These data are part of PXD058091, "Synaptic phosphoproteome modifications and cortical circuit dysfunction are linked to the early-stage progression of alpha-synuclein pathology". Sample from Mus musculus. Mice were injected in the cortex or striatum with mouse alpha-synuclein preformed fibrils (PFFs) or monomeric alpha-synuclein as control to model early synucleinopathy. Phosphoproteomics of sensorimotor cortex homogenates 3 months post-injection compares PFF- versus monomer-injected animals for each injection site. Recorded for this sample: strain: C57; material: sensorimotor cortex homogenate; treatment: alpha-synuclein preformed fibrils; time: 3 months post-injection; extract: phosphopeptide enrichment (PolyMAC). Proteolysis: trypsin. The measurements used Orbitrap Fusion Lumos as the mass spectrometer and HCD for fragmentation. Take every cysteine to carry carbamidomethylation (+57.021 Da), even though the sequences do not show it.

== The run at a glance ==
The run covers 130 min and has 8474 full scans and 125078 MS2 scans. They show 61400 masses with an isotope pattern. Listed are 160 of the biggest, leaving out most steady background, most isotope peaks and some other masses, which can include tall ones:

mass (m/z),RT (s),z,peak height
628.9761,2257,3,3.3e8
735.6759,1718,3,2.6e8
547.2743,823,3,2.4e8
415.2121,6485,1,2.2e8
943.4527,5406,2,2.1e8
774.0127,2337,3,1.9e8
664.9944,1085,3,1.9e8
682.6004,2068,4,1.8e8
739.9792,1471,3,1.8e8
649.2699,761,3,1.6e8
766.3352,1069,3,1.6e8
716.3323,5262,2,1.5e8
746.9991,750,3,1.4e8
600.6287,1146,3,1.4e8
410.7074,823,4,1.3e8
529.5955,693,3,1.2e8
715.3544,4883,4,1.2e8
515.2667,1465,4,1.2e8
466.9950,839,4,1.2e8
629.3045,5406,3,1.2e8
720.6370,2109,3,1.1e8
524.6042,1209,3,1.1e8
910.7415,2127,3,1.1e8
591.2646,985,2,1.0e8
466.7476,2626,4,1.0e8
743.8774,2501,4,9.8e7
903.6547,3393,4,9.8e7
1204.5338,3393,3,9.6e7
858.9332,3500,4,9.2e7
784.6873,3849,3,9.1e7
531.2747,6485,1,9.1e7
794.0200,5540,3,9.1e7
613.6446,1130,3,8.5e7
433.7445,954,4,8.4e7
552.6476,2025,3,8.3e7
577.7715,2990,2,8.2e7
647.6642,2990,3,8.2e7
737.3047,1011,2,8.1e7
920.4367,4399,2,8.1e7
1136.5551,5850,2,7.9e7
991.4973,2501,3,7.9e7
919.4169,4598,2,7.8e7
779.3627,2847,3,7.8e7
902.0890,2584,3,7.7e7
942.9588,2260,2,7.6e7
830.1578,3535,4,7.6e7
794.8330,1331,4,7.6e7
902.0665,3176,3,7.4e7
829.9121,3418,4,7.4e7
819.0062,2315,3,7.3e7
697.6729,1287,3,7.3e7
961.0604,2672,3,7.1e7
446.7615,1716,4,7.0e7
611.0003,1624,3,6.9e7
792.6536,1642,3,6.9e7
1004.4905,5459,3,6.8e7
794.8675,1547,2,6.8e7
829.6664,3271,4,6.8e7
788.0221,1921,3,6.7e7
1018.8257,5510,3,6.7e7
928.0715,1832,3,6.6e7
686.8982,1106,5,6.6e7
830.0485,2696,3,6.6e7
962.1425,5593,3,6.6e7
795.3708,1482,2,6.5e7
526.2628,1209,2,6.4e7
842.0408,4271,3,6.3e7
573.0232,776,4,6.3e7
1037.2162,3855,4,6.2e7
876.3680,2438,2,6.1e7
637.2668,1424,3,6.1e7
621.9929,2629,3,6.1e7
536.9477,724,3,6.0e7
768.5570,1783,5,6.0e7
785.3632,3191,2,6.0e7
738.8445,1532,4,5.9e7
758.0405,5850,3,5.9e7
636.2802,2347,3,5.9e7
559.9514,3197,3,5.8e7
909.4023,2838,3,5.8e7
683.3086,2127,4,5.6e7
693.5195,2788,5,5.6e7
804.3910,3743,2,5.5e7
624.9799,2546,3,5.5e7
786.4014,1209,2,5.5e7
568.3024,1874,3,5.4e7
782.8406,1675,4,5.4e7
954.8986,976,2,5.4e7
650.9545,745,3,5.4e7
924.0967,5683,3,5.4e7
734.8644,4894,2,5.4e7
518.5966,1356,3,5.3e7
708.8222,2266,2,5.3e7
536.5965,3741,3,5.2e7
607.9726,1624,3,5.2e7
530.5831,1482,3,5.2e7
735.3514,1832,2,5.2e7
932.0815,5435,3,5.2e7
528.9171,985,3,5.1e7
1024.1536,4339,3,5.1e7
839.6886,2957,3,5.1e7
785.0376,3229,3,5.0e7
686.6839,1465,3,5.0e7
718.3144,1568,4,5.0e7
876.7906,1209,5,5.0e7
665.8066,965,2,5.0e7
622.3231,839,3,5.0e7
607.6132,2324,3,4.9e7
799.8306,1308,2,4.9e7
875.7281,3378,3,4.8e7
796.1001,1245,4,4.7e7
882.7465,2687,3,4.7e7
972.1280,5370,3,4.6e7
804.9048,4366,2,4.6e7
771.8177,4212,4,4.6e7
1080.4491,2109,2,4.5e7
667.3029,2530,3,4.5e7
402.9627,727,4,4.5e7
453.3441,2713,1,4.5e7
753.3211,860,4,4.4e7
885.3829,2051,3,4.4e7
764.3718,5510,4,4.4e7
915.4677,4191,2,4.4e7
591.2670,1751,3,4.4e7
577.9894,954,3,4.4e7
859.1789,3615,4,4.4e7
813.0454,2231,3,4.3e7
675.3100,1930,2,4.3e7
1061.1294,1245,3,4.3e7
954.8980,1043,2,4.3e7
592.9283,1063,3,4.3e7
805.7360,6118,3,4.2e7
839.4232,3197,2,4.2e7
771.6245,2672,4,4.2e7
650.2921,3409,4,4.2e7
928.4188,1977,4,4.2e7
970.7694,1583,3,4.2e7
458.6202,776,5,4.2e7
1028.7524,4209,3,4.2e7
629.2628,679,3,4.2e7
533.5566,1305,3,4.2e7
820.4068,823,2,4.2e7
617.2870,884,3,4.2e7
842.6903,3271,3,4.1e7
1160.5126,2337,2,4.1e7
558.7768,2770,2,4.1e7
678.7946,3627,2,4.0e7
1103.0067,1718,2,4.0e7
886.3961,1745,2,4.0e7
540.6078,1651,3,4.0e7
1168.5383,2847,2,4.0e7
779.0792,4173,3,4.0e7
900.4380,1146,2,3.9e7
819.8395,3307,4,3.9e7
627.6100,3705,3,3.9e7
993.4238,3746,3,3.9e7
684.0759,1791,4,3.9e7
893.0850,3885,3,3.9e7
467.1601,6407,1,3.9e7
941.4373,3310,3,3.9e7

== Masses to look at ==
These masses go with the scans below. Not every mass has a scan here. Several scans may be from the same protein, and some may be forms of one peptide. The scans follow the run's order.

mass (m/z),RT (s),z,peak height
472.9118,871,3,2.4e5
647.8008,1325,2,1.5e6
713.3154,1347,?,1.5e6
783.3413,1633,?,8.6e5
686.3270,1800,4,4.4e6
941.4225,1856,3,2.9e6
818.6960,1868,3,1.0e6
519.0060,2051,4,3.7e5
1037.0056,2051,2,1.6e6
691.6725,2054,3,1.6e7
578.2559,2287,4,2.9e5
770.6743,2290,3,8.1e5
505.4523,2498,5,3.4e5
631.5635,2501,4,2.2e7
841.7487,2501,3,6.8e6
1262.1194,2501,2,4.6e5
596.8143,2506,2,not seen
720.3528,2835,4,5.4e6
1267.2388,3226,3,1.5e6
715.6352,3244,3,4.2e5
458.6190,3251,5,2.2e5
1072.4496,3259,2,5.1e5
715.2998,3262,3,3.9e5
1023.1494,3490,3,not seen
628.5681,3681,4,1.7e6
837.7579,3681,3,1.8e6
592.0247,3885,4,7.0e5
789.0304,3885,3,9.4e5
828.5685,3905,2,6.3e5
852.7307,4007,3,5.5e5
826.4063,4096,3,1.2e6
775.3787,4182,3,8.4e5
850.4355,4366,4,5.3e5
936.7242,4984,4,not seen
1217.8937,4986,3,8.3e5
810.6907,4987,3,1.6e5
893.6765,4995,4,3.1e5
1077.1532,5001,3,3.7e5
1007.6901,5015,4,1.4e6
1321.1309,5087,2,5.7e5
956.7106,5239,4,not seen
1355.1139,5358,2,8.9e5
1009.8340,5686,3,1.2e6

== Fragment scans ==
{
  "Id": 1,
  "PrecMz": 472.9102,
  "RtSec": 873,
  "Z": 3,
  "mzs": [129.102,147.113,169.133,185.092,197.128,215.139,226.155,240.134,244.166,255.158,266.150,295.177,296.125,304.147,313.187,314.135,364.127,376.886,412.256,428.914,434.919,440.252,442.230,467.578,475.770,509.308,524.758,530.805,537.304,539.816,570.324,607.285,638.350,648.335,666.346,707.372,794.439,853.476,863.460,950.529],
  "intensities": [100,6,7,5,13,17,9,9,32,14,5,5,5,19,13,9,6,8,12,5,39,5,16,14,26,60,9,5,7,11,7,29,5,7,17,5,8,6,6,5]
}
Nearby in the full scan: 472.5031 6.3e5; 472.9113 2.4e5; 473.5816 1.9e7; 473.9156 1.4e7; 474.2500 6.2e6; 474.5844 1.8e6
Peptide call: VASPSQGQVGSSSPK via the M+1 peak
ID confidence: tentative
Not ruled out: none
Matched peaks: 129.102 y1-H2O, 147.113 y1, 226.155 y2-H2O, 240.134 b3-H2O, 244.166 y2, 313.187 y3-H2O, 442.230 b5

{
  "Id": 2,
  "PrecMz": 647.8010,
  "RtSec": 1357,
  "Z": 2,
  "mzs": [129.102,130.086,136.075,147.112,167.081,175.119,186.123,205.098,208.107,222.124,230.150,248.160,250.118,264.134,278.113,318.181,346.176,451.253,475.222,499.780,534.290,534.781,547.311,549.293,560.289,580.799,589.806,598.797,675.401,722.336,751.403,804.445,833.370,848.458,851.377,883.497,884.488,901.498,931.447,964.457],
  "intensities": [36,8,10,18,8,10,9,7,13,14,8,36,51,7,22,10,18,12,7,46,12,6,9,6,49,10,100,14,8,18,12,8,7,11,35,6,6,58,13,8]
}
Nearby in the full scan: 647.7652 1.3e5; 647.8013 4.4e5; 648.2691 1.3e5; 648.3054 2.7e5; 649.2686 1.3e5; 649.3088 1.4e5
Peptide call: [Acetyl]-SS[Phospho]PPEGKLETK
ID confidence: good
Not ruled out: none
Matched peaks: 129.102 y1-H2O, 130.086 y1-NH3, 147.112 y1, 230.150 y2-H2O, 248.160 y2, 451.253 y8(2+), 499.780 y9(2+), 534.290 y10-H3PO4(2+), 675.401 y6, 804.445 y7, 901.498 y8

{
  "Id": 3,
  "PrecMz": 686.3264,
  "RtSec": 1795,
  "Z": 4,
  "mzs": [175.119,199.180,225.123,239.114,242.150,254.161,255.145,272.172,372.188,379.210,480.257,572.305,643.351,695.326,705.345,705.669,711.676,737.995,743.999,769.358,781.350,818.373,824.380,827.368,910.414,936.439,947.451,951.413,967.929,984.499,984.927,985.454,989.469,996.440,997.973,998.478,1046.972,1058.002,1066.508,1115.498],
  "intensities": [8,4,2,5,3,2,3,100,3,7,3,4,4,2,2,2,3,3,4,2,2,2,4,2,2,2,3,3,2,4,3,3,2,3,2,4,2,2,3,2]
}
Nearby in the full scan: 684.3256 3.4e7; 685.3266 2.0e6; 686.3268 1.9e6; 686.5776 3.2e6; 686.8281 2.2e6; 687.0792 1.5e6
Peptide call: LQHTGPADDGATRS[Phospho]PSIDSIQKDPR
ID confidence: fair
Not ruled out: LQHTGPADDGAT[Phospho]RSPSIDSIQKDPR - speculative; LQHTGPADDGATRSPS[Phospho]IDSIQKDPR - speculative; LQHTGPADDGATRSPSIDS[Phospho]IQKDPR - speculative
Matched peaks, taking the likeliest candidate: 175.119 y1, 225.123 b2-NH3, 239.114 int HT, 242.150 b2, 254.161 y2-H2O, 255.145 y2-NH3, 272.172 y2, 372.188 int QKD, 379.210 b3, 480.257 b4, 643.351 y5, 695.326 b14-H3PO4(2+), 824.380 b23(3+), 984.927 b19-H2O(2+)

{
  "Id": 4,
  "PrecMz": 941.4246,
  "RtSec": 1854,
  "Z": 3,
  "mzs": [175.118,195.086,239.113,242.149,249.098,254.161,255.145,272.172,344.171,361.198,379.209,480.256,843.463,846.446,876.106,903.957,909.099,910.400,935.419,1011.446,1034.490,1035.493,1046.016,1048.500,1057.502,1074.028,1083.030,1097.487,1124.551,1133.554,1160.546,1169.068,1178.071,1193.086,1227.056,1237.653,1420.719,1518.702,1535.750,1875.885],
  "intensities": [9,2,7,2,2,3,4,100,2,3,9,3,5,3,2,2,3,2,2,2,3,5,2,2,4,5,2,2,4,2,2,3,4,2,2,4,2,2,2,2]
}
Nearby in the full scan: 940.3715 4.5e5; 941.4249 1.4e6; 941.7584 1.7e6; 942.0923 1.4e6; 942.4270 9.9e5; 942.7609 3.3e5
Peptide call: LQHTGPADDGATRS[Phospho]PS[Phospho]IDSIQKDPR
ID confidence: fair
Not ruled out: LQHTGPADDGAT[Phospho]RSPS[Phospho]IDSIQKDPR - speculative; LQHTGPADDGAT[Phospho]RS[Phospho]PSIDSIQKDPR - speculative
Matched peaks, taking the likeliest candidate: 175.118 y1, 239.113 int HT, 242.149 b2, 254.161 y2-H2O, 255.145 y2-NH3, 272.172 y2, 361.198 b3-H2O, 379.209 b3, 480.256 b4, 843.463 y7, 935.419 b9, 1227.056 b23-H3PO4(2+), 1237.653 y11-H3PO4

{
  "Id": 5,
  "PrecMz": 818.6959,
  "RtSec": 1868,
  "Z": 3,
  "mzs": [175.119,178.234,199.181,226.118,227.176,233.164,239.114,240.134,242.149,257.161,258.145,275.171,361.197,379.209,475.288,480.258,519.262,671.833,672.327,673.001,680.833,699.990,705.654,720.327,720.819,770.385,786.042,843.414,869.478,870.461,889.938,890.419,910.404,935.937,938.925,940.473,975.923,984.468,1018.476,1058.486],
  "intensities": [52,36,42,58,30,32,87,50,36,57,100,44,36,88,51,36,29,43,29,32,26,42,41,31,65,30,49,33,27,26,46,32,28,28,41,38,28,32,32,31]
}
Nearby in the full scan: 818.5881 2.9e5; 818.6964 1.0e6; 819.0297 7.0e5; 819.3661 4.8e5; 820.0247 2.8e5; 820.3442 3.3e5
Peptide call: LQHTGPADDGATRS[Phospho]PS[Phospho]IDSIQK
ID confidence: fair
Not ruled out: LQHTGPADDGAT[Phospho]RS[Phospho]PSIDSIQK - speculative; LQHTGPADDGAT[Phospho]RSPS[Phospho]IDSIQK - speculative
Matched peaks, taking the likeliest candidate: 226.118 int GPA, 242.149 b2, 257.161 y2-H2O, 258.145 y2-NH3, 275.171 y2, 361.197 b3-H2O, 379.209 b3, 475.288 y4, 480.258 b4, 519.262 b5-H2O, 786.042 parent-H3PO4(3+), 869.478 y8-H3PO4, 938.925 y18-H3PO4(2+)

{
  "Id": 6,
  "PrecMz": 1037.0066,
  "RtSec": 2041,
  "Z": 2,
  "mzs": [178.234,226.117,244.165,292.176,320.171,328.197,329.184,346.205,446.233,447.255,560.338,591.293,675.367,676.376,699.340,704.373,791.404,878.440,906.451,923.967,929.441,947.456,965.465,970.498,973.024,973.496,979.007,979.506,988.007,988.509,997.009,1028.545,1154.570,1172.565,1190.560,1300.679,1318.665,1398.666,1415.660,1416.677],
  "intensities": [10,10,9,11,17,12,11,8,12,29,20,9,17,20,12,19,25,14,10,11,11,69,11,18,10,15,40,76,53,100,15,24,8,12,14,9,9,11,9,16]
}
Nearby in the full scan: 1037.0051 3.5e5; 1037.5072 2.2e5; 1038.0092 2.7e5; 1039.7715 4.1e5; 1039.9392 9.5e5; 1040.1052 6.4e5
Peptide call: RYPSSISSS[Phospho]PQKDLTQAK
ID confidence: good
Not ruled out: none
Matched peaks: 226.117 int PQ, 292.176 a2, 320.171 b2, 328.197 y3-H2O, 329.184 y3-NH3, 346.205 y3, 447.255 y4, 560.338 y5, 591.293 b5, 675.367 y6, 676.376 a6, 704.373 b6, 791.404 b7, 878.440 b8, 947.456 b9-H3PO4, 988.007 parent-H3PO4(2+), 988.509 parent-H3PO4(2+) 13C, 1172.565 b11-H3PO4, 1300.679 b12-H3PO4, 1398.666 b12

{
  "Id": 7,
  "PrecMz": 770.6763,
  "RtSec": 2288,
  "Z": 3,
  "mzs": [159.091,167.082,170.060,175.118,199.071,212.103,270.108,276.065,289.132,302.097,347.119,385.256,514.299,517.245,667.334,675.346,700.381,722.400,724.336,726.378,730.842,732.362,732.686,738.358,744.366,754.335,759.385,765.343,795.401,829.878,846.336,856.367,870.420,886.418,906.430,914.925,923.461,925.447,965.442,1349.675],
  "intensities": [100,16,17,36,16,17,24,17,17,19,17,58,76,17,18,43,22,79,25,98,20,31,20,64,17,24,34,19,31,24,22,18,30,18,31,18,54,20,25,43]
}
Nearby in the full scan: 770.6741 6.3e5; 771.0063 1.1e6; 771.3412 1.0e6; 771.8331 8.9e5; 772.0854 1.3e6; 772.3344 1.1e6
Peptide call: WCDCKLPNSKQS[Phospho]PDEPLR
ID confidence: good
Not ruled out: none
Matched peaks: 159.091 imm. W, 175.118 y1, 212.103 int PN, 276.065 int CD, 289.132 int CK, 347.119 b2, 385.256 y3, 514.299 y4, 517.245 int DCKL, 675.346 y12-H3PO4(2+), 724.336 y12(2+), 726.378 y6, 795.401 y7-H3PO4, 846.336 b6-NH3, 923.461 y8-H3PO4, 1349.675 y12-H3PO4

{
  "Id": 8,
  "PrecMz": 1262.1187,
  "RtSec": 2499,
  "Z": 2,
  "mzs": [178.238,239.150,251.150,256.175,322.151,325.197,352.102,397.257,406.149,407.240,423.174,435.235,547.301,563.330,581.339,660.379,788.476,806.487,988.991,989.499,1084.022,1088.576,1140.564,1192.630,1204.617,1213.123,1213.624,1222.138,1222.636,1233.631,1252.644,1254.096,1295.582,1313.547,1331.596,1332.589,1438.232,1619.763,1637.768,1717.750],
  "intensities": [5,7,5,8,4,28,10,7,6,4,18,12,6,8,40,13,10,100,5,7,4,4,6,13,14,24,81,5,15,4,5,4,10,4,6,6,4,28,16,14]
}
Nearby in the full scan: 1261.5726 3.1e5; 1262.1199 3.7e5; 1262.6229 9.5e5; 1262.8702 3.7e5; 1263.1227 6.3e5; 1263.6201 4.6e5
Peptide call: VRS[Phospho]PPSYSTLYPSSDPKPSHLK
ID confidence: good
Not ruled out: none
Matched peaks: 239.150 b2-NH3, 251.150 int HL, 256.175 b2, 322.151 int PSH, 325.197 b3-H3PO4, 397.257 y3, 406.149 b3-NH3, 423.174 b3, 435.235 int PSHL, 547.301 int PKPSH, 563.330 y5-H2O, 581.339 y5, 660.379 int PKPSHL, 788.476 y7-H2O, 806.487 y7, 1192.630 y11, 1213.123 parent-H3PO4(2+), 1233.631 b11-H3PO4, 1331.596 b11, 1332.589 b11 13C, 1619.763 b15-H3PO4, 1717.750 b15

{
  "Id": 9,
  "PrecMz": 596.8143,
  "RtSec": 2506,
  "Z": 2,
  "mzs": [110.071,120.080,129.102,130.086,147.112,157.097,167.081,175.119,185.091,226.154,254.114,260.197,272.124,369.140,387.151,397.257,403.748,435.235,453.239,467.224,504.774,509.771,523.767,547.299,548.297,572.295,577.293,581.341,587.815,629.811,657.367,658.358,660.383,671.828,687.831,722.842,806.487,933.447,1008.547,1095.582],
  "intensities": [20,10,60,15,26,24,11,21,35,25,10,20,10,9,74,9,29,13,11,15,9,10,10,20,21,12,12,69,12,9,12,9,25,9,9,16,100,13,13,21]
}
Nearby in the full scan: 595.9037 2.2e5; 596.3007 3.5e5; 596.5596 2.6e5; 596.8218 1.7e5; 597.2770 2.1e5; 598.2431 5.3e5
Against scan 8, this peptide measures about 1330.61 Da lighter. The peaks in common include that scan's y3, y5 and y7. Moved by the same mass: scan 8's b15 to 387.151 (b4 here).
Peptide call: PSSDPKPSHLK
ID confidence: good
Not ruled out: none
Matched peaks: 110.071 imm. H, 129.102 y1-H2O, 130.086 y1-NH3, 147.112 y1, 157.097 a2, 167.081 b2-H2O, 185.091 b2, 226.154 int PK, 254.114 b3-H2O, 260.197 y2, 272.124 b3, 369.140 b4-H2O, 387.151 b4, 397.257 y3, 403.748 y7(2+), 435.235 int PSHL, 467.224 b9(2+), 504.774 y9(2+), 523.767 b10(2+), 547.299 int PKPSH, 548.297 y10(2+), 581.341 y5, 587.815 parent-H2O(2+), 660.383 int PKPSHL, 806.487 y7, 933.447 b9, 1008.547 y9, 1095.582 y10

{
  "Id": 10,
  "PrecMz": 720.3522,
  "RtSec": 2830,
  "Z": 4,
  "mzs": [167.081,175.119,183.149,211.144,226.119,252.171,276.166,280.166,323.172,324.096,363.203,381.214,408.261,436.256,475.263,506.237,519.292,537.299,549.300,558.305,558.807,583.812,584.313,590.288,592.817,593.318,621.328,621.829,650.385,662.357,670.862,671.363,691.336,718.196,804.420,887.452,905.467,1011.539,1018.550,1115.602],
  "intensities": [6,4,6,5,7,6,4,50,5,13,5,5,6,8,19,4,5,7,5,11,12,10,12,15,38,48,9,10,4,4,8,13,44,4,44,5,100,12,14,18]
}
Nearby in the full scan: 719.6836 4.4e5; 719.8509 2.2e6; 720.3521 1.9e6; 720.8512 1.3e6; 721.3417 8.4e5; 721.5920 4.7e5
Peptide call: PNGPVPQYQTTTRVGS[Phospho]PLTLTDAQTR
ID confidence: fair
Not ruled out: PNGPVPQY[Phospho]QTTTRVGSPLTLTDAQTR - speculative
Matched peaks, taking the likeliest candidate: 175.119 y1, 183.149 int PL-CO, 211.144 int PL, 226.119 int PQ, 276.166 y2, 324.096 int VGS[Phospho], 475.263 y4, 549.300 y10-H2O(2+), 558.305 y10(2+), 558.807 y10(2+) 13C, 590.288 y5, 592.817 y11-H3PO4(2+), 593.318 y11-H3PO4(2+) 13C, 621.328 y12-H3PO4(2+), 621.829 y12-H3PO4(2+) 13C, 670.862 y13-H3PO4(2+), 671.363 y13-H3PO4(2+) 13C, 691.336 y6, 804.420 y7, 887.452 y8-H2O, 905.467 y8, 1018.550 y9, 1115.602 y10

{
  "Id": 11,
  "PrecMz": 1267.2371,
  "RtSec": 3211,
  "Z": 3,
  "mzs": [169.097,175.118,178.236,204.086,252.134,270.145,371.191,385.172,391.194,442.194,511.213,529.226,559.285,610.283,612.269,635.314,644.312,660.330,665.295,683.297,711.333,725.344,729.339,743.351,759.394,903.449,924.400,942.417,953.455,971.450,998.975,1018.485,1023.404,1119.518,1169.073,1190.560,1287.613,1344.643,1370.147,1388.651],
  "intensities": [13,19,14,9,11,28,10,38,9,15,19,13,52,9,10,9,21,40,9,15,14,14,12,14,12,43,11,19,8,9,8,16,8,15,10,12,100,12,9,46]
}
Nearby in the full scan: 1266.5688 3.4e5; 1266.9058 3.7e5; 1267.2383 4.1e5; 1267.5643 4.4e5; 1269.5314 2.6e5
Peptide call: unknown

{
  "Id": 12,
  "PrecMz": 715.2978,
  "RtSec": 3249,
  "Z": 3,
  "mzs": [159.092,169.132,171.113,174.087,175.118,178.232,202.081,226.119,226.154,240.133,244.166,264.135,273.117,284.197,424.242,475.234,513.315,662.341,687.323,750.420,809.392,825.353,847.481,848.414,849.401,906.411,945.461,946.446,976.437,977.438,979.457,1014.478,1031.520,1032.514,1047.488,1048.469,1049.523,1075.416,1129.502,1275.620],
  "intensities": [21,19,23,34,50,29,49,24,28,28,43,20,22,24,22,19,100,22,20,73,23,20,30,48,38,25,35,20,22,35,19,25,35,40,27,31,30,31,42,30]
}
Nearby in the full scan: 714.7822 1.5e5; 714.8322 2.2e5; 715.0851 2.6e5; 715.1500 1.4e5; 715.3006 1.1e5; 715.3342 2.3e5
Peptide call: NSAGGTSVGWDS[Phospho]PPAS[Phospho]PLQR
ID confidence: good
Not ruled out: none
Matched peaks: 159.092 imm. W, 174.087 a2, 175.118 y1, 202.081 b2, 273.117 b3, 424.242 y8-H3PO4(2+), 513.315 y4, 750.420 y7-H3PO4, 847.481 y8-H3PO4, 848.414 y7, 945.461 y8, 1014.478 y9-H3PO4, 1129.502 y10-H3PO4

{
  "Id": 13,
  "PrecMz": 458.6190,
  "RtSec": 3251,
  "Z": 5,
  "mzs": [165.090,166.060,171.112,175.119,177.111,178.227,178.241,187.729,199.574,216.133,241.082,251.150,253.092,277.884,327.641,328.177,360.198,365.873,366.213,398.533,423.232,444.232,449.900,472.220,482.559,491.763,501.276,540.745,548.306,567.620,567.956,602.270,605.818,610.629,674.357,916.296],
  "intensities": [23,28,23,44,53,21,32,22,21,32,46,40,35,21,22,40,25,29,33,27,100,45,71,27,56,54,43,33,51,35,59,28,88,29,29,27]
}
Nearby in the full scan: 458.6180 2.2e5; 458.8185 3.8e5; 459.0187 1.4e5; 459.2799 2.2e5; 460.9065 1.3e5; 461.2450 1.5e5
Peptide call: no confident match

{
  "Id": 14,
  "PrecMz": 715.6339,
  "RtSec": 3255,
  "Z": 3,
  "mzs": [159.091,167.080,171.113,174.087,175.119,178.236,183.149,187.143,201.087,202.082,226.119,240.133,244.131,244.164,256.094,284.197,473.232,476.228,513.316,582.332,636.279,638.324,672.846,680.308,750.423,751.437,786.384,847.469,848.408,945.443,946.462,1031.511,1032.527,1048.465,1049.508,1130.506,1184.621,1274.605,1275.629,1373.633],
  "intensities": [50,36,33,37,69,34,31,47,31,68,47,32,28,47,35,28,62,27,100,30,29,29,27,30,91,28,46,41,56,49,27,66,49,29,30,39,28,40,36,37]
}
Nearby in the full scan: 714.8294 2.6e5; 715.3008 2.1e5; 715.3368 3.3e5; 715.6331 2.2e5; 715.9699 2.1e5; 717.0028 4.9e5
Peptide call: NSAGGTSVGWDS[Phospho]PPAS[Phospho]PLQR via the M+1 peak
ID confidence: fair
Not ruled out: NSAGGTS[Phospho]VGWDSPPAS[Phospho]PLQR via the M+1 peak - speculative
Matched peaks, taking the likeliest candidate: 159.091 imm. W, 174.087 a2, 175.119 y1, 202.082 b2, 226.119 int SVG-H2O, 244.131 int SVG, 256.094 b3-NH3, 473.232 y8(2+), 513.316 y4, 582.332 y5-H3PO4, 680.308 y5, 750.423 y7-H3PO4, 847.469 y8-H3PO4, 848.408 y7, 945.443 y8

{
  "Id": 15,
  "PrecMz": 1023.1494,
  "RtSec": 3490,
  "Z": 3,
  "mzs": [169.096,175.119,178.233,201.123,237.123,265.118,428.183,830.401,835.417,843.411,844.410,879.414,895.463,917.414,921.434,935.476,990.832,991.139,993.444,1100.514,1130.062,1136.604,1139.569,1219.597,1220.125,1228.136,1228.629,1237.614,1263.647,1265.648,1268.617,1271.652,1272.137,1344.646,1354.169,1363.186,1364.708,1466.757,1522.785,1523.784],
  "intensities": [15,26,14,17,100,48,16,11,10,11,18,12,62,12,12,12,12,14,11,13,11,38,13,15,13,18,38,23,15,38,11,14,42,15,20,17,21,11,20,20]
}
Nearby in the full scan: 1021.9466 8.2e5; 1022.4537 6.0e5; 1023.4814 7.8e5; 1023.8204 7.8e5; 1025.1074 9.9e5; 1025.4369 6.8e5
Peptide call: TYYSPVYRS[Phospho]PNHGTVELQGSQTALYR
ID confidence: good
Not ruled out: none
Matched peaks: 175.119 y1, 201.123 int TV, 237.123 a2, 265.118 b2, 428.183 b3, 895.463 y8, 1130.062 y20-H3PO4(2+), 1136.604 y10, 1228.136 y22-H3PO4(2+), 1228.629 y22-H3PO4(2+) 13C, 1265.648 y11, 1271.652 y23-H3PO4(2+), 1364.708 y12, 1522.785 y14, 1523.784 y14 13C

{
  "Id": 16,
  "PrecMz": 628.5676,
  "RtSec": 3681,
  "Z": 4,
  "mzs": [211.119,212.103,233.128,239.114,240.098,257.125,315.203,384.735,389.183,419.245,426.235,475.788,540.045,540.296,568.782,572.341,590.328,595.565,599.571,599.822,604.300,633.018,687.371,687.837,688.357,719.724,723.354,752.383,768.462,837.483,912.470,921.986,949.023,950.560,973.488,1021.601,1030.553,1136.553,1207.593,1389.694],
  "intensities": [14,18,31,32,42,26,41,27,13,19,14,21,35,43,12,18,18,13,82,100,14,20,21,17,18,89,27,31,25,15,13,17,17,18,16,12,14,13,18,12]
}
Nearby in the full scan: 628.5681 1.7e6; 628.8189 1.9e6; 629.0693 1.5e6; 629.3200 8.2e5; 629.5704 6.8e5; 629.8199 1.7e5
Peptide call: QQPYQMRPSLYALS[Phospho]PVKEPAK
ID confidence: good
Not ruled out: none
Matched peaks: 239.114 b2-H2O, 240.098 b2-NH3, 257.125 b2, 315.203 y3, 384.735 y7(2+), 389.183 int QPY, 419.245 y8-H3PO4(2+), 426.235 y4-H2O, 475.788 y9-H3PO4(2+), 572.341 y5, 687.837 b11-H2O(2+), 723.354 b12-H2O(2+), 752.383 y19(3+), 768.462 y7, 837.483 y8-H3PO4, 949.023 y17-H3PO4(2+), 950.560 y9-H3PO4, 1021.601 y10-H3PO4

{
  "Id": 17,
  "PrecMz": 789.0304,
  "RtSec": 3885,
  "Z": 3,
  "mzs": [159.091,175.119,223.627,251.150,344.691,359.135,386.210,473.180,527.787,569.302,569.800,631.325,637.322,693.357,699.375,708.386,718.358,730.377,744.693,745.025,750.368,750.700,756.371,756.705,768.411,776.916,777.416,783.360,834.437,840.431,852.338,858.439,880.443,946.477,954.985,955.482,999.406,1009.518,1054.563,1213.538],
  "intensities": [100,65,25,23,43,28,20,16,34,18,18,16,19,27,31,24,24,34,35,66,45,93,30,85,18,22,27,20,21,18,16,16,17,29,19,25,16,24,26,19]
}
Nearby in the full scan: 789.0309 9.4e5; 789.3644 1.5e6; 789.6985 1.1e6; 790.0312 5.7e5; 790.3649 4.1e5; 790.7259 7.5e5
Peptide call: DGWNQNHFITPVST[Phospho]LERDR
ID confidence: fair
Not ruled out: DGWNQNHFITPVS[Phospho]TLERDR - speculative
Matched peaks, taking the likeliest candidate: 159.091 imm. W, 175.119 y1, 223.627 y3(2+), 344.691 y5(2+), 359.135 b3, 386.210 y6-H3PO4(2+), 473.180 b4, 527.787 y9-H3PO4(2+), 708.386 y12-H3PO4(2+), 756.371 parent-H3PO4(3+), 776.916 y13-H3PO4(2+), 777.416 y13-H3PO4(2+) 13C, 783.360 parent-NH3(3+), 852.338 b7, 858.439 y7-H3PO4, 954.985 y16-H3PO4(2+), 955.482 y16-H3PO4(2+) 13C, 999.406 b8, 1054.563 y9-H3PO4, 1213.538 b10

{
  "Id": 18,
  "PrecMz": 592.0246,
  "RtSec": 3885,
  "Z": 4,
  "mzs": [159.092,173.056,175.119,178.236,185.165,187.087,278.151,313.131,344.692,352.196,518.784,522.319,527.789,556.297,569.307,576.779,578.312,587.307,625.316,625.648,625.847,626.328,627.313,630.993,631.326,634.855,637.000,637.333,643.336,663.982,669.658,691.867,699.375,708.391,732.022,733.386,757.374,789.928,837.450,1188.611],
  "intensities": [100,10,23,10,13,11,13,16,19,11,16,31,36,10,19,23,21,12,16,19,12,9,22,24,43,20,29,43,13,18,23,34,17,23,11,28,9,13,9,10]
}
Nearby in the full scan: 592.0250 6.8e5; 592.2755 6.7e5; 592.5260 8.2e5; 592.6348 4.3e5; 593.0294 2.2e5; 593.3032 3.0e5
Peptide call: DGWNQNHFITPVS[Phospho]TLERDR
ID confidence: fair
Not ruled out: DGWNQNHFITPVST[Phospho]LERDR - speculative
Matched peaks, taking the likeliest candidate: 159.092 imm. W, 173.056 b2, 175.119 y1, 344.692 y5(2+), 527.789 y9-H3PO4(2+), 576.779 y9(2+), 578.312 y10-H3PO4(2+), 634.855 y11-H3PO4(2+), 669.658 y16(3+), 708.391 y12-H3PO4(2+), 757.374 y12(2+)

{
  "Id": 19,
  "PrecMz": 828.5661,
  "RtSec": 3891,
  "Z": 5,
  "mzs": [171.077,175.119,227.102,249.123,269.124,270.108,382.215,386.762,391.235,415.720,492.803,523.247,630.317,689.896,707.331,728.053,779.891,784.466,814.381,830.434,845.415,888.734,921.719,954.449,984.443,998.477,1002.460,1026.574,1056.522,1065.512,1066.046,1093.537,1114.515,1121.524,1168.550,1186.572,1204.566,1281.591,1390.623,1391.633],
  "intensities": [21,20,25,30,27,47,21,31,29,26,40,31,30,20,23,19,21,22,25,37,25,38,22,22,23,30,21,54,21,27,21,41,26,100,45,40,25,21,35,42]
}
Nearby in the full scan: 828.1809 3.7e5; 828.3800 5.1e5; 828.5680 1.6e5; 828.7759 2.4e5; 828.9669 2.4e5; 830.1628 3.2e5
Peptide call: FEDYLREPAPGDPGCGPEELRPPS[Phospho]PAS[Phospho]PEGPDTGQKK via the M+1 peak
ID confidence: tentative
Not ruled out: none
Matched peaks: 249.123 a2, 270.108 int PGD, 415.720 y8(2+), 830.434 y8, 1056.522 y10, 1121.524 b9, 1168.550 y22-H3PO4(2+), 1281.591 b23-H2O(2+), 1390.623 b12, 1391.633 b12 13C

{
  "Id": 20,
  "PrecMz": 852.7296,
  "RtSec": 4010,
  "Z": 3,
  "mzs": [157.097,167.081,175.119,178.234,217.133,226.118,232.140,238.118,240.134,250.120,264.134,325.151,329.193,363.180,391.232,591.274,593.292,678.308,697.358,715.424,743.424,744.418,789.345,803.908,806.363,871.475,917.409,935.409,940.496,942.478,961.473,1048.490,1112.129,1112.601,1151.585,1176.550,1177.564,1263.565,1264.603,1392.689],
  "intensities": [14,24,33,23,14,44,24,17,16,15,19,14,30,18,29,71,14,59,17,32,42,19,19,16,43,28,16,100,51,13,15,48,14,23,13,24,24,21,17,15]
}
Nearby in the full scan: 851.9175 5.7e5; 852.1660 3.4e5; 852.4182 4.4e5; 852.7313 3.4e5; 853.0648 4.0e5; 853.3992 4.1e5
Peptide call: TARPFGIQS[Phospho]PGTSQIEQSPMMGR
ID confidence: good
Not ruled out: none
Matched peaks: 175.119 y1, 232.140 y2, 329.193 b3, 363.180 y3, 591.274 y5, 678.308 y6, 715.424 a7, 743.424 b7, 789.345 y7-NH3, 806.363 y7, 871.475 b8, 935.409 y8, 940.496 b9-H3PO4, 1048.490 y9, 1176.550 y10

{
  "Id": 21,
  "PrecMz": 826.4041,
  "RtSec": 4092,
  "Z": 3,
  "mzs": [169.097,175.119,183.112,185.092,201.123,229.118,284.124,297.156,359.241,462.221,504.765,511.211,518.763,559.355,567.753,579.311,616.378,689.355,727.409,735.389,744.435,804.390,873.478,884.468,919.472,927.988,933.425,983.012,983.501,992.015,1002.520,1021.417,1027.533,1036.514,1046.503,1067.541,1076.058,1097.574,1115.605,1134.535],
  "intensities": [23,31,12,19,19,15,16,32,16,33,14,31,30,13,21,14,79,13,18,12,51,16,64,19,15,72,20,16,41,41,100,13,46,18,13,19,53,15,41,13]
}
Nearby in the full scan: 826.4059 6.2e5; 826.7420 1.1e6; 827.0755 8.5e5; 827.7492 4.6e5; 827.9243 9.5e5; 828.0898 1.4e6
Peptide call: LDPAQSAS[Phospho]RENLLEEQGSIALR
ID confidence: good
Not ruled out: LDPAQS[Phospho]ASRENLLEEQGSIALR - speculative
Matched peaks, taking the likeliest candidate: 169.097 int PA, 175.119 y1, 201.123 a2, 229.118 b2, 284.124 int DPA, 297.156 int PAQ, 359.241 y3, 559.355 y5, 616.378 y6, 689.355 b13-H3PO4(2+), 727.409 y7-NH3, 744.435 y7, 873.478 y8, 884.468 y16-H3PO4(2+), 927.988 y17-H3PO4(2+), 992.015 y18-H3PO4(2+), 1002.520 y9, 1027.533 y19-H3PO4(2+), 1076.058 y20-H3PO4(2+), 1115.605 y10

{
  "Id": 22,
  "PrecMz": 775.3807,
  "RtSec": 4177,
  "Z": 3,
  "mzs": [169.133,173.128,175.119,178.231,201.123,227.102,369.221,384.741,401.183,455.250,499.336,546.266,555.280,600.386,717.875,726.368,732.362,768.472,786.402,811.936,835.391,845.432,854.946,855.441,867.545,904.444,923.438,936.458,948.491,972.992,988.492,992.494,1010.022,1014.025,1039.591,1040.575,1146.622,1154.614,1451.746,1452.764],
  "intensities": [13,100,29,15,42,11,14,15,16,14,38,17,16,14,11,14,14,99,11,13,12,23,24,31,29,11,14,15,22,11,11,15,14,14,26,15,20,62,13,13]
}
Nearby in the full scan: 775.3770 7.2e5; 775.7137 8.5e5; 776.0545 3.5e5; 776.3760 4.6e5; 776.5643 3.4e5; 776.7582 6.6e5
Peptide call: SLMSVSGIES[Phospho]VN[Deamidated]GDVPATPVKR
ID confidence: good
Not ruled out: none
Matched peaks: 173.128 a2, 175.119 y1, 201.123 b2, 384.741 y7(2+), 401.183 b4-H2O, 499.336 y4, 600.386 y5, 768.472 y7, 854.946 y17-H3PO4(2+), 855.441 y17-H3PO4(2+) 13C, 867.545 y8, 904.444 b9, 1039.591 y10, 1154.614 y11, 1451.746 y14-H3PO4

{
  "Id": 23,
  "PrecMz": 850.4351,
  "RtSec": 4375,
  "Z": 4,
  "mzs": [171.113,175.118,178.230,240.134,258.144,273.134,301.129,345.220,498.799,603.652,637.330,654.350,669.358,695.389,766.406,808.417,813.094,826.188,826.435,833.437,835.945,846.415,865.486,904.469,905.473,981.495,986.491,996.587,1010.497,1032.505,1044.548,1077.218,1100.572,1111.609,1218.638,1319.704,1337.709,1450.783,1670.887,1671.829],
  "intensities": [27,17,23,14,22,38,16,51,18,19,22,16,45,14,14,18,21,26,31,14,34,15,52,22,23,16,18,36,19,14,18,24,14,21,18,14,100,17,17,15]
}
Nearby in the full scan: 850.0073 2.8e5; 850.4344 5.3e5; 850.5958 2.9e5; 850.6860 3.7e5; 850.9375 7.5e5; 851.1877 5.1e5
Peptide call: VASLSPARTPPAS[Phospho]LYHGYLPEN[Deamidated]GVLRPEPTK
ID confidence: fair
Not ruled out: none
Matched peaks: 171.113 b2, 240.134 b3-H2O, 258.144 b3, 273.134 int YH-CO, 301.129 int YH, 345.220 y3, 498.799 y9(2+), 669.358 y12(2+), 835.945 y15(2+), 865.486 b9-H2O, 904.469 y16(2+), 996.587 y9, 1100.572 y30(3+), 1111.609 y10, 1319.704 y12-H2O, 1337.709 y12, 1450.783 y13, 1670.887 y15

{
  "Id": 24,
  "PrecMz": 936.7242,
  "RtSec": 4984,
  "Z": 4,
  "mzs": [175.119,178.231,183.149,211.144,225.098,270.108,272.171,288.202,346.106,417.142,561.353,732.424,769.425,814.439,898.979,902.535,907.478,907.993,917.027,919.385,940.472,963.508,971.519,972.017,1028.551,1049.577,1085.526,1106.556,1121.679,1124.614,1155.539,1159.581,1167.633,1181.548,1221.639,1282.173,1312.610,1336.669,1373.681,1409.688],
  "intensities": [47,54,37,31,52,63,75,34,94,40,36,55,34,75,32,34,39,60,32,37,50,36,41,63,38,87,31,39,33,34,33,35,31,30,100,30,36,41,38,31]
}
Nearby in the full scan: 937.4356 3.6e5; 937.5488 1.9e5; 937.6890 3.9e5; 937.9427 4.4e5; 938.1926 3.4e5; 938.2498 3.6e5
Peptide call: SHPSLSTTNQQMS[Phospho]PIIQSVGSTSSSPALLGIREPR
ID confidence: good
Not ruled out: none
Matched peaks: 175.119 y1, 225.098 b2, 272.171 y2, 814.439 y16(2+), 898.979 y18-NH3(2+), 907.478 y18(2+), 940.472 y26(3+), 971.519 y19(2+), 972.017 y19(2+) 13C, 1121.679 y10, 1124.614 y22-NH3(2+), 1167.633 y23-H3PO4(2+), 1181.548 b11, 1312.610 b12

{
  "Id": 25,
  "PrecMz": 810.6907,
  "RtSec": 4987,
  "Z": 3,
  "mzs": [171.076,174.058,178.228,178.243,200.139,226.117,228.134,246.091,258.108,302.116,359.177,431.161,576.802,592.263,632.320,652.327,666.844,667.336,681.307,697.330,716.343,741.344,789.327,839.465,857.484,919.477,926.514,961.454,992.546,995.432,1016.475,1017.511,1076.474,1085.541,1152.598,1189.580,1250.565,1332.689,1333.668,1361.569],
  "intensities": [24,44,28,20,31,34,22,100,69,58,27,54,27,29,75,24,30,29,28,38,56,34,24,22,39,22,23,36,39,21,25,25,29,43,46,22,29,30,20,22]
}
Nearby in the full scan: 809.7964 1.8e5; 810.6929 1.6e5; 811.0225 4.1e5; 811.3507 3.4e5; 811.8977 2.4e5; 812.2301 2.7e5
Peptide call: [Acetyl]-MQEMNLLPT[Phospho]PES[Phospho]PVTRQEK
ID confidence: good
Not ruled out: none
Matched peaks: 174.058 b1, 302.116 b2, 359.177 int MNL, 431.161 b3, 576.802 y10-H3PO4(2+), 789.327 b6, 839.465 y7-H2O, 857.484 y7, 926.514 y8-H3PO4, 1152.598 y10-H3PO4, 1250.565 y10

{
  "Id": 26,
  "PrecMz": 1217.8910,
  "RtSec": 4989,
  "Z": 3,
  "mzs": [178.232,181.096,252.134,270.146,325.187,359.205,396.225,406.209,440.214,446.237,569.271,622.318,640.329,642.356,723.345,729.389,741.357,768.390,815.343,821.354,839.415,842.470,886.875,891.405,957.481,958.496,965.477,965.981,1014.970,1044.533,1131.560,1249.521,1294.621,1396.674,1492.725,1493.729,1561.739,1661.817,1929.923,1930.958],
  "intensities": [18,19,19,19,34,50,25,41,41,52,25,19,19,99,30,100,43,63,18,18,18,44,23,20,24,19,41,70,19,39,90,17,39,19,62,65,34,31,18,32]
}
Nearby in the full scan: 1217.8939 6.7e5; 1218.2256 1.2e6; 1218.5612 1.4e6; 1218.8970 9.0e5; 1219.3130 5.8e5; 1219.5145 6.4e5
Peptide call: SS[Phospho]PGLYTAPVQDSLQPTAVS[Phospho]PTYSSDISPVSPSR
ID confidence: tentative
Not ruled out: SSPGLYT[Phospho]APVQDSLQPTAVS[Phospho]PTYSSDISPVSPSR - speculative; S[Phospho]SPGLYTAPVQDSLQPTAVS[Phospho]PTYSSDISPVSPSR - speculative
Matched peaks, taking the likeliest candidate: 252.134 int TAP-H2O, 270.146 int TAP, 325.187 int PVQ, 359.205 y3, 396.225 int APVQ, 440.214 int PVQD, 446.237 y4, 640.329 int PVQDSL, 642.356 y6, 729.389 y7, 821.354 y15-H2O(2+), 842.470 y8, 965.477 y19-H3PO4(2+), 965.981 y19-H3PO4(2+) 13C, 1044.533 y10, 1131.560 y11, 1294.621 y12, 1492.725 y14, 1493.729 y14 13C, 1561.739 y15-H3PO4

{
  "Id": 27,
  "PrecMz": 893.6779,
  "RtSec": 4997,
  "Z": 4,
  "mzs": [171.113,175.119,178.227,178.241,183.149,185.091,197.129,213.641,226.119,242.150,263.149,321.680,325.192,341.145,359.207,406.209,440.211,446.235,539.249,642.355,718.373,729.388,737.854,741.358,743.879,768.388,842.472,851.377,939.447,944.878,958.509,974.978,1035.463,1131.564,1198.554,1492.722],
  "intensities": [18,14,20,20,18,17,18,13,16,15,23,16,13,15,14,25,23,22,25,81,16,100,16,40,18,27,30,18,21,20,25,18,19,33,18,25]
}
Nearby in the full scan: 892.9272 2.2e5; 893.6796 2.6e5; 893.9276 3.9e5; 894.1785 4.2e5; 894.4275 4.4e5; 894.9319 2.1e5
Peptide call: SS[Phospho]PGLYTAPVQDSLQPTAVSPTYSSDISPVSPSR
ID confidence: tentative
Not ruled out: S[Phospho]SPGLYTAPVQDSLQPTAVSPTYSSDISPVSPSR - speculative; SSPGLYTAPVQDSLQPTAVS[Phospho]PTYSSDISPVSPSR - speculative; SSPGLYT[Phospho]APVQDSLQPTAVSPTYSSDISPVSPSR - speculative
Matched peaks, taking the likeliest candidate: 171.113 int GL, 175.119 y1, 185.091 int SP, 197.129 int PV, 226.119 int QP, 242.150 int LQ, 321.680 y6(2+), 359.207 y3, 440.211 int PVQD, 446.235 y4, 642.355 y6, 729.388 y7, 737.854 y14-H2O(2+), 842.472 y8, 1035.463 b10-H2O, 1131.564 y11, 1492.722 y14

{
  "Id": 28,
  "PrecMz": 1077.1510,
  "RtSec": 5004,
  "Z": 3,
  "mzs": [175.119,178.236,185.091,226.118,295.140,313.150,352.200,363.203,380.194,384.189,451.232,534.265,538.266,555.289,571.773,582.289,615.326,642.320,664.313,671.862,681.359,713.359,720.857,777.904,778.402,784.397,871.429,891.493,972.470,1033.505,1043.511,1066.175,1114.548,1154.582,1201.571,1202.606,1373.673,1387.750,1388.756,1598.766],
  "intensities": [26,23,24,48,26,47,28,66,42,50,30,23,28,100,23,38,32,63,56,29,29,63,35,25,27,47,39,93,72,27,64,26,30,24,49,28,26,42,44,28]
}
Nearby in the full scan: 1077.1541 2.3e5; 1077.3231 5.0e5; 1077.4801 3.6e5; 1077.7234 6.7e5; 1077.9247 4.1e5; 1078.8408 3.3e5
Peptide call: T[Phospho]PSSMENDSSNLDPSQAPSLAQPLVFSNSK via the M+1 peak
ID confidence: speculative
Not ruled out: T[Phospho]PSSMEN[Deamidated]DSSNLDPSQAPSLAQPLVFSNSK - speculative; TPSSMENDSSNLDPS[Phospho]QAPSLAQPLVFSNSK via the M+1 peak - speculative; T[Phospho]PSSMENDSSN[Deamidated]LDPSQAPSLAQPLVFSNSK - speculative
Matched peaks, taking the likeliest candidate: 582.289 y5, 681.359 y6, 891.493 y8, 1201.571 y23(2+), 1387.750 y13, 1388.756 y13 13C

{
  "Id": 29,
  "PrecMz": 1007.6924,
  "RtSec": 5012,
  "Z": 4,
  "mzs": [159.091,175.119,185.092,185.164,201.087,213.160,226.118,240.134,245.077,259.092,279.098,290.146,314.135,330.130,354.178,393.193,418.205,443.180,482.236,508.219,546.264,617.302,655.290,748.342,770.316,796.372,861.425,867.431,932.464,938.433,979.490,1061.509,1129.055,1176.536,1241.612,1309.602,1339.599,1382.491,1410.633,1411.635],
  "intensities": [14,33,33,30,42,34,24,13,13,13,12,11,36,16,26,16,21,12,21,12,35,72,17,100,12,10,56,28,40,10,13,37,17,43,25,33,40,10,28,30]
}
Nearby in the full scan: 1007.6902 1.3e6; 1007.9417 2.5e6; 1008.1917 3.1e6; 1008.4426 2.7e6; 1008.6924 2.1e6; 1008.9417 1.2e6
Peptide call: [Acetyl]-AAEEPQQQKQEPLGS[Phospho]DSEGVNCLAYDEAIMAQQDR
ID confidence: tentative
Not ruled out: [Acetyl]-AAEEPQQQKQEPLGSDS[Phospho]EGVNCLAYDEAIMAQQDR - tentative
Matched peaks, taking the likeliest candidate: 175.119 y1, 185.092 b2, 201.087 int AE, 226.118 int PQ, 245.077 int DE, 259.092 int EE, 279.098 int YD, 290.146 y2, 314.135 b3, 330.130 int AEE, 354.178 int PQQ, 418.205 y3, 443.180 b4, 482.236 int PQQQ, 546.264 y4, 617.302 y5, 748.342 y6, 861.425 y7, 932.464 y8, 1061.509 y9, 1176.536 y10, 1309.602 b11, 1339.599 y11, 1410.633 y12, 1411.635 y12 13C

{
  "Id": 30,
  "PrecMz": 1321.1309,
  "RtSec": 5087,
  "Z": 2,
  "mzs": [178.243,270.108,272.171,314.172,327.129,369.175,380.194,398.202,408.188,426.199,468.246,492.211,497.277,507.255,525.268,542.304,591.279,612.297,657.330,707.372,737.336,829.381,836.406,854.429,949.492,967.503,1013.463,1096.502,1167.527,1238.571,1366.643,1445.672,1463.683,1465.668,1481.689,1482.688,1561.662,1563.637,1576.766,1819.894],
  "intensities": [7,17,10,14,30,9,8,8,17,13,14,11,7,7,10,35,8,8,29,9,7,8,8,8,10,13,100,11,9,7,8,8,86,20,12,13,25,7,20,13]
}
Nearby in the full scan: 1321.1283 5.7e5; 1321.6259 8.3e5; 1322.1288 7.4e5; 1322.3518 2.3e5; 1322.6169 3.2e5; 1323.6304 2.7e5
Peptide call: GPGDVVSIEILPGAAAT[Phospho]PSGDDAQAPR
ID confidence: firm
Not ruled out: none
Matched peaks: 270.108 int PGD, 272.171 y2, 314.172 int DVV, 327.129 b4, 369.175 int PGDV, 398.202 a5, 408.188 b5-H2O, 426.199 b5, 468.246 int PGDVV, 507.255 b6-H2O, 525.268 b6, 542.304 y5, 612.297 b7, 657.330 y6, 707.372 b8-H2O, 829.381 y8, 836.406 b9-H2O, 854.429 b9, 949.492 b10-H2O, 967.503 b10, 1013.463 y10, 1096.502 y11-H3PO4, 1167.527 y12-H3PO4, 1238.571 y13-H3PO4, 1366.643 y15-H3PO4, 1463.683 y16-H3PO4, 1561.662 y16, 1576.766 y17-H3PO4

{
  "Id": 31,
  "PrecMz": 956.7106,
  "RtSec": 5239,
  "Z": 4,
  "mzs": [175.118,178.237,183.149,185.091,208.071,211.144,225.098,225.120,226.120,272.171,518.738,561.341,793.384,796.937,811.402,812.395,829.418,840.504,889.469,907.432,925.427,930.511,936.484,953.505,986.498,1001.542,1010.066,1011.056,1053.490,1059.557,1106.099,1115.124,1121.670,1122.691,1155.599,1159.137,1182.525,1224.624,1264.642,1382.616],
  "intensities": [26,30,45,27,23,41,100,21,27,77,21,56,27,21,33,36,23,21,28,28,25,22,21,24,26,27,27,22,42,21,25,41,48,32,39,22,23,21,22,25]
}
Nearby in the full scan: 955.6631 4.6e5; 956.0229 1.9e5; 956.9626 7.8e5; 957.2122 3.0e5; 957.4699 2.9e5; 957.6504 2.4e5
Peptide call: SHPSLSTTNQQMS[Phospho]PIIQSVGSTSSS[Phospho]PALLGIREPR
ID confidence: speculative
Not ruled out: SHPSLSTTNQQMS[Phospho]PIIQS[Phospho]VGSTSSSPALLGIREPR - speculative; SHPSLSTTNQQMS[Phospho]PIIQSVGS[Phospho]TSSSPALLGIREPR - speculative; SHPSLSTTNQQMS[Phospho]PIIQSVGSTS[Phospho]SSPALLGIREPR - speculative
Matched peaks, taking the likeliest candidate: 175.118 y1, 225.098 b2, 272.171 y2, 518.738 b10-NH3(2+), 561.341 y10(2+), 793.384 b8-H2O, 811.402 b8, 840.504 y7, 907.432 b9-H2O, 925.427 b9, 1053.490 b10, 1121.670 y10

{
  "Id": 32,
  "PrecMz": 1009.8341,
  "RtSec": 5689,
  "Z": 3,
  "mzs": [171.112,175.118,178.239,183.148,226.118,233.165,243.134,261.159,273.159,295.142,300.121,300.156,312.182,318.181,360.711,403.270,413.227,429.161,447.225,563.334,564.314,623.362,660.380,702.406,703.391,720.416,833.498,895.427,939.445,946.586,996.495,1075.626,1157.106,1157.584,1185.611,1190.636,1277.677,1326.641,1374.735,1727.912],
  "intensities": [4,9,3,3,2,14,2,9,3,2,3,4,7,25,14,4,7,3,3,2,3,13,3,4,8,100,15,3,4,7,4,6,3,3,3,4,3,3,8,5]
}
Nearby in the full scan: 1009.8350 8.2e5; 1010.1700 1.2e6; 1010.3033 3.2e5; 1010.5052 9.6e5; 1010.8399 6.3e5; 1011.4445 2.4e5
Peptide call: LFGLEGPGSASSVGGGLS[Phospho]PSDELLPPLTHR
ID confidence: good
Not ruled out: none
Matched peaks: 171.112 int GL, 175.118 y1, 233.165 a2, 243.134 int LE, 261.159 b2, 300.121 int PSD, 300.156 int GLE, 312.182 y2, 318.181 b3, 360.711 y6(2+), 413.227 y3, 429.161 int PSDE, 447.225 int FGLE, 623.362 y5, 702.406 y6-H2O, 703.391 y6-NH3, 720.416 y6, 833.498 y7, 946.586 y8, 1075.626 y9, 1157.106 y24-H3PO4(2+), 1185.611 y25-H3PO4(2+), 1277.677 y11, 1374.735 y12, 1727.912 y17-H3PO4

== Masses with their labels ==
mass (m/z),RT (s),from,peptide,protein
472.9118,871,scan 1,VASPSQGQVGSSSPK via the M+1 peak (uncertain),"Pkp4, if the peptide is right"
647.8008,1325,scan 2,[Acetyl]-SS[Phospho]PPEGKLETK,Dap
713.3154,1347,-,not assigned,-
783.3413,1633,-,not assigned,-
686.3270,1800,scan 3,LQHTGPADDGATRS[Phospho]PSIDSIQKDPR (site uncertain),Pkp4
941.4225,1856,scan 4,LQHTGPADDGATRS[Phospho]PS[Phospho]IDSIQKDPR (site uncertain),Pkp4
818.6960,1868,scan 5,LQHTGPADDGATRS[Phospho]PS[Phospho]IDSIQK (site uncertain),Pkp4
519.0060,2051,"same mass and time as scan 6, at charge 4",RYPSSISSS[Phospho]PQKDLTQAK,Ubap2l
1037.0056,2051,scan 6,RYPSSISSS[Phospho]PQKDLTQAK,Ubap2l
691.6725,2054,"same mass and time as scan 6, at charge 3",RYPSSISSS[Phospho]PQKDLTQAK,Ubap2l
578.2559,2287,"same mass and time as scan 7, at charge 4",WCDCKLPNSKQS[Phospho]PDEPLR,Tardbp
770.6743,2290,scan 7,WCDCKLPNSKQS[Phospho]PDEPLR,Tardbp
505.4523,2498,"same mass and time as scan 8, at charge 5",VRS[Phospho]PPSYSTLYPSSDPKPSHLK,Synpo
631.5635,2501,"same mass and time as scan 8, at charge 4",VRS[Phospho]PPSYSTLYPSSDPKPSHLK,Synpo
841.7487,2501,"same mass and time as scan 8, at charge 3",VRS[Phospho]PPSYSTLYPSSDPKPSHLK,Synpo
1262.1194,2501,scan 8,VRS[Phospho]PPSYSTLYPSSDPKPSHLK,Synpo
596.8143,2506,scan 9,PSSDPKPSHLK,Synpo
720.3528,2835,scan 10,PNGPVPQYQTTTRVGS[Phospho]PLTLTDAQTR (site uncertain),Pkp4
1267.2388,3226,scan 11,not assigned,-
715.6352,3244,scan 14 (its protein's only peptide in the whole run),NSAGGTSVGWDS[Phospho]PPAS[Phospho]PLQR via the M+1 peak (site uncertain),Snta1 (rests on one peptide)
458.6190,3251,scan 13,not assigned,-
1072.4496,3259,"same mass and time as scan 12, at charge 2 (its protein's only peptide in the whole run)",NSAGGTSVGWDS[Phospho]PPAS[Phospho]PLQR,Snta1 (rests on one peptide)
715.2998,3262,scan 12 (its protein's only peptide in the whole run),NSAGGTSVGWDS[Phospho]PPAS[Phospho]PLQR,Snta1 (rests on one peptide)
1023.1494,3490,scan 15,TYYSPVYRS[Phospho]PNHGTVELQGSQTALYR,Pkp4
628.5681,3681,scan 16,QQPYQMRPSLYALS[Phospho]PVKEPAK,Synpo
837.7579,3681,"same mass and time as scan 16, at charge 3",QQPYQMRPSLYALS[Phospho]PVKEPAK,Synpo
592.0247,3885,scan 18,DGWNQNHFITPVS[Phospho]TLERDR (site uncertain),Pkp4
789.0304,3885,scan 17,DGWNQNHFITPVST[Phospho]LERDR (site uncertain),Pkp4
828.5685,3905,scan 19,FEDYLREPAPGDPGCGPEELRPPS[Phospho]PAS[Phospho]PEGPDTGQKK via the M+1 peak (uncertain),"Oxr1, if the peptide is right"
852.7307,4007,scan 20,TARPFGIQS[Phospho]PGTSQIEQSPMMGR,Synpo
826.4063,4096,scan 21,LDPAQSAS[Phospho]RENLLEEQGSIALR (site uncertain),Sptan1
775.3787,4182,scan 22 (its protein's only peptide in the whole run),SLMSVSGIES[Phospho]VN[Deamidated]GDVPATPVKR,Rell1 (rests on one peptide)
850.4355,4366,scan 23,VASLSPARTPPAS[Phospho]LYHGYLPEN[Deamidated]GVLRPEPTK (uncertain),"Synpo, if the peptide is right"
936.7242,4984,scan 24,SHPSLSTTNQQMS[Phospho]PIIQSVGSTSSSPALLGIREPR,Pkp4
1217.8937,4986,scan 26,SS[Phospho]PGLYTAPVQDSLQPTAVS[Phospho]PTYSSDISPVSPSR (only a guess),"Synpo, if the peptide is right"
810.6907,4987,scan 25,[Acetyl]-MQEMNLLPT[Phospho]PES[Phospho]PVTRQEK,Psmc3
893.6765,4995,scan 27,SS[Phospho]PGLYTAPVQDSLQPTAVSPTYSSDISPVSPSR (only a guess),"Synpo, if the peptide is right"
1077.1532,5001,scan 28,T[Phospho]PSSMENDSSNLDPSQAPSLAQPLVFSNSK via the M+1 peak (only a guess),"Ubap2l, if the peptide is right"
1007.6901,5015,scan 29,[Acetyl]-AAEEPQQQKQEPLGS[Phospho]DSEGVNCLAYDEAIMAQQDR (site uncertain),Otub1
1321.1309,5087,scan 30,GPGDVVSIEILPGAAAT[Phospho]PSGDDAQAPR,Fmnl1
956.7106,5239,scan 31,SHPSLSTTNQQMS[Phospho]PIIQSVGSTSSS[Phospho]PALLGIREPR (only a guess),"Pkp4, if the peptide is right"
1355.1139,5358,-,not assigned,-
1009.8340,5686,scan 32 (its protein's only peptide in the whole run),LFGLEGPGSASSVGGGLS[Phospho]PSDELLPPLTHR,Tmem151b (rests on one peptide)

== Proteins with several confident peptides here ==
- Scans 3, 4, 5, 10, 15, 17, 18 and 24: 6 peptides of Plakophilin-4 (Pkp4, Q68FH0). These scans cover residues 298-323, 418-443, 496-520, 1003-1021 and 1024-1058 of its 1190 residues. Scans 1 and 31 may belong here too.
- Scans 8, 9, 16 and 20: 4 peptides of Synaptopodin (Synpo, Q8CC35). These scans cover residues 471-493, 565-586 and 792-812 of its 929 residues. Scans 23, 26 and 27 may belong here too.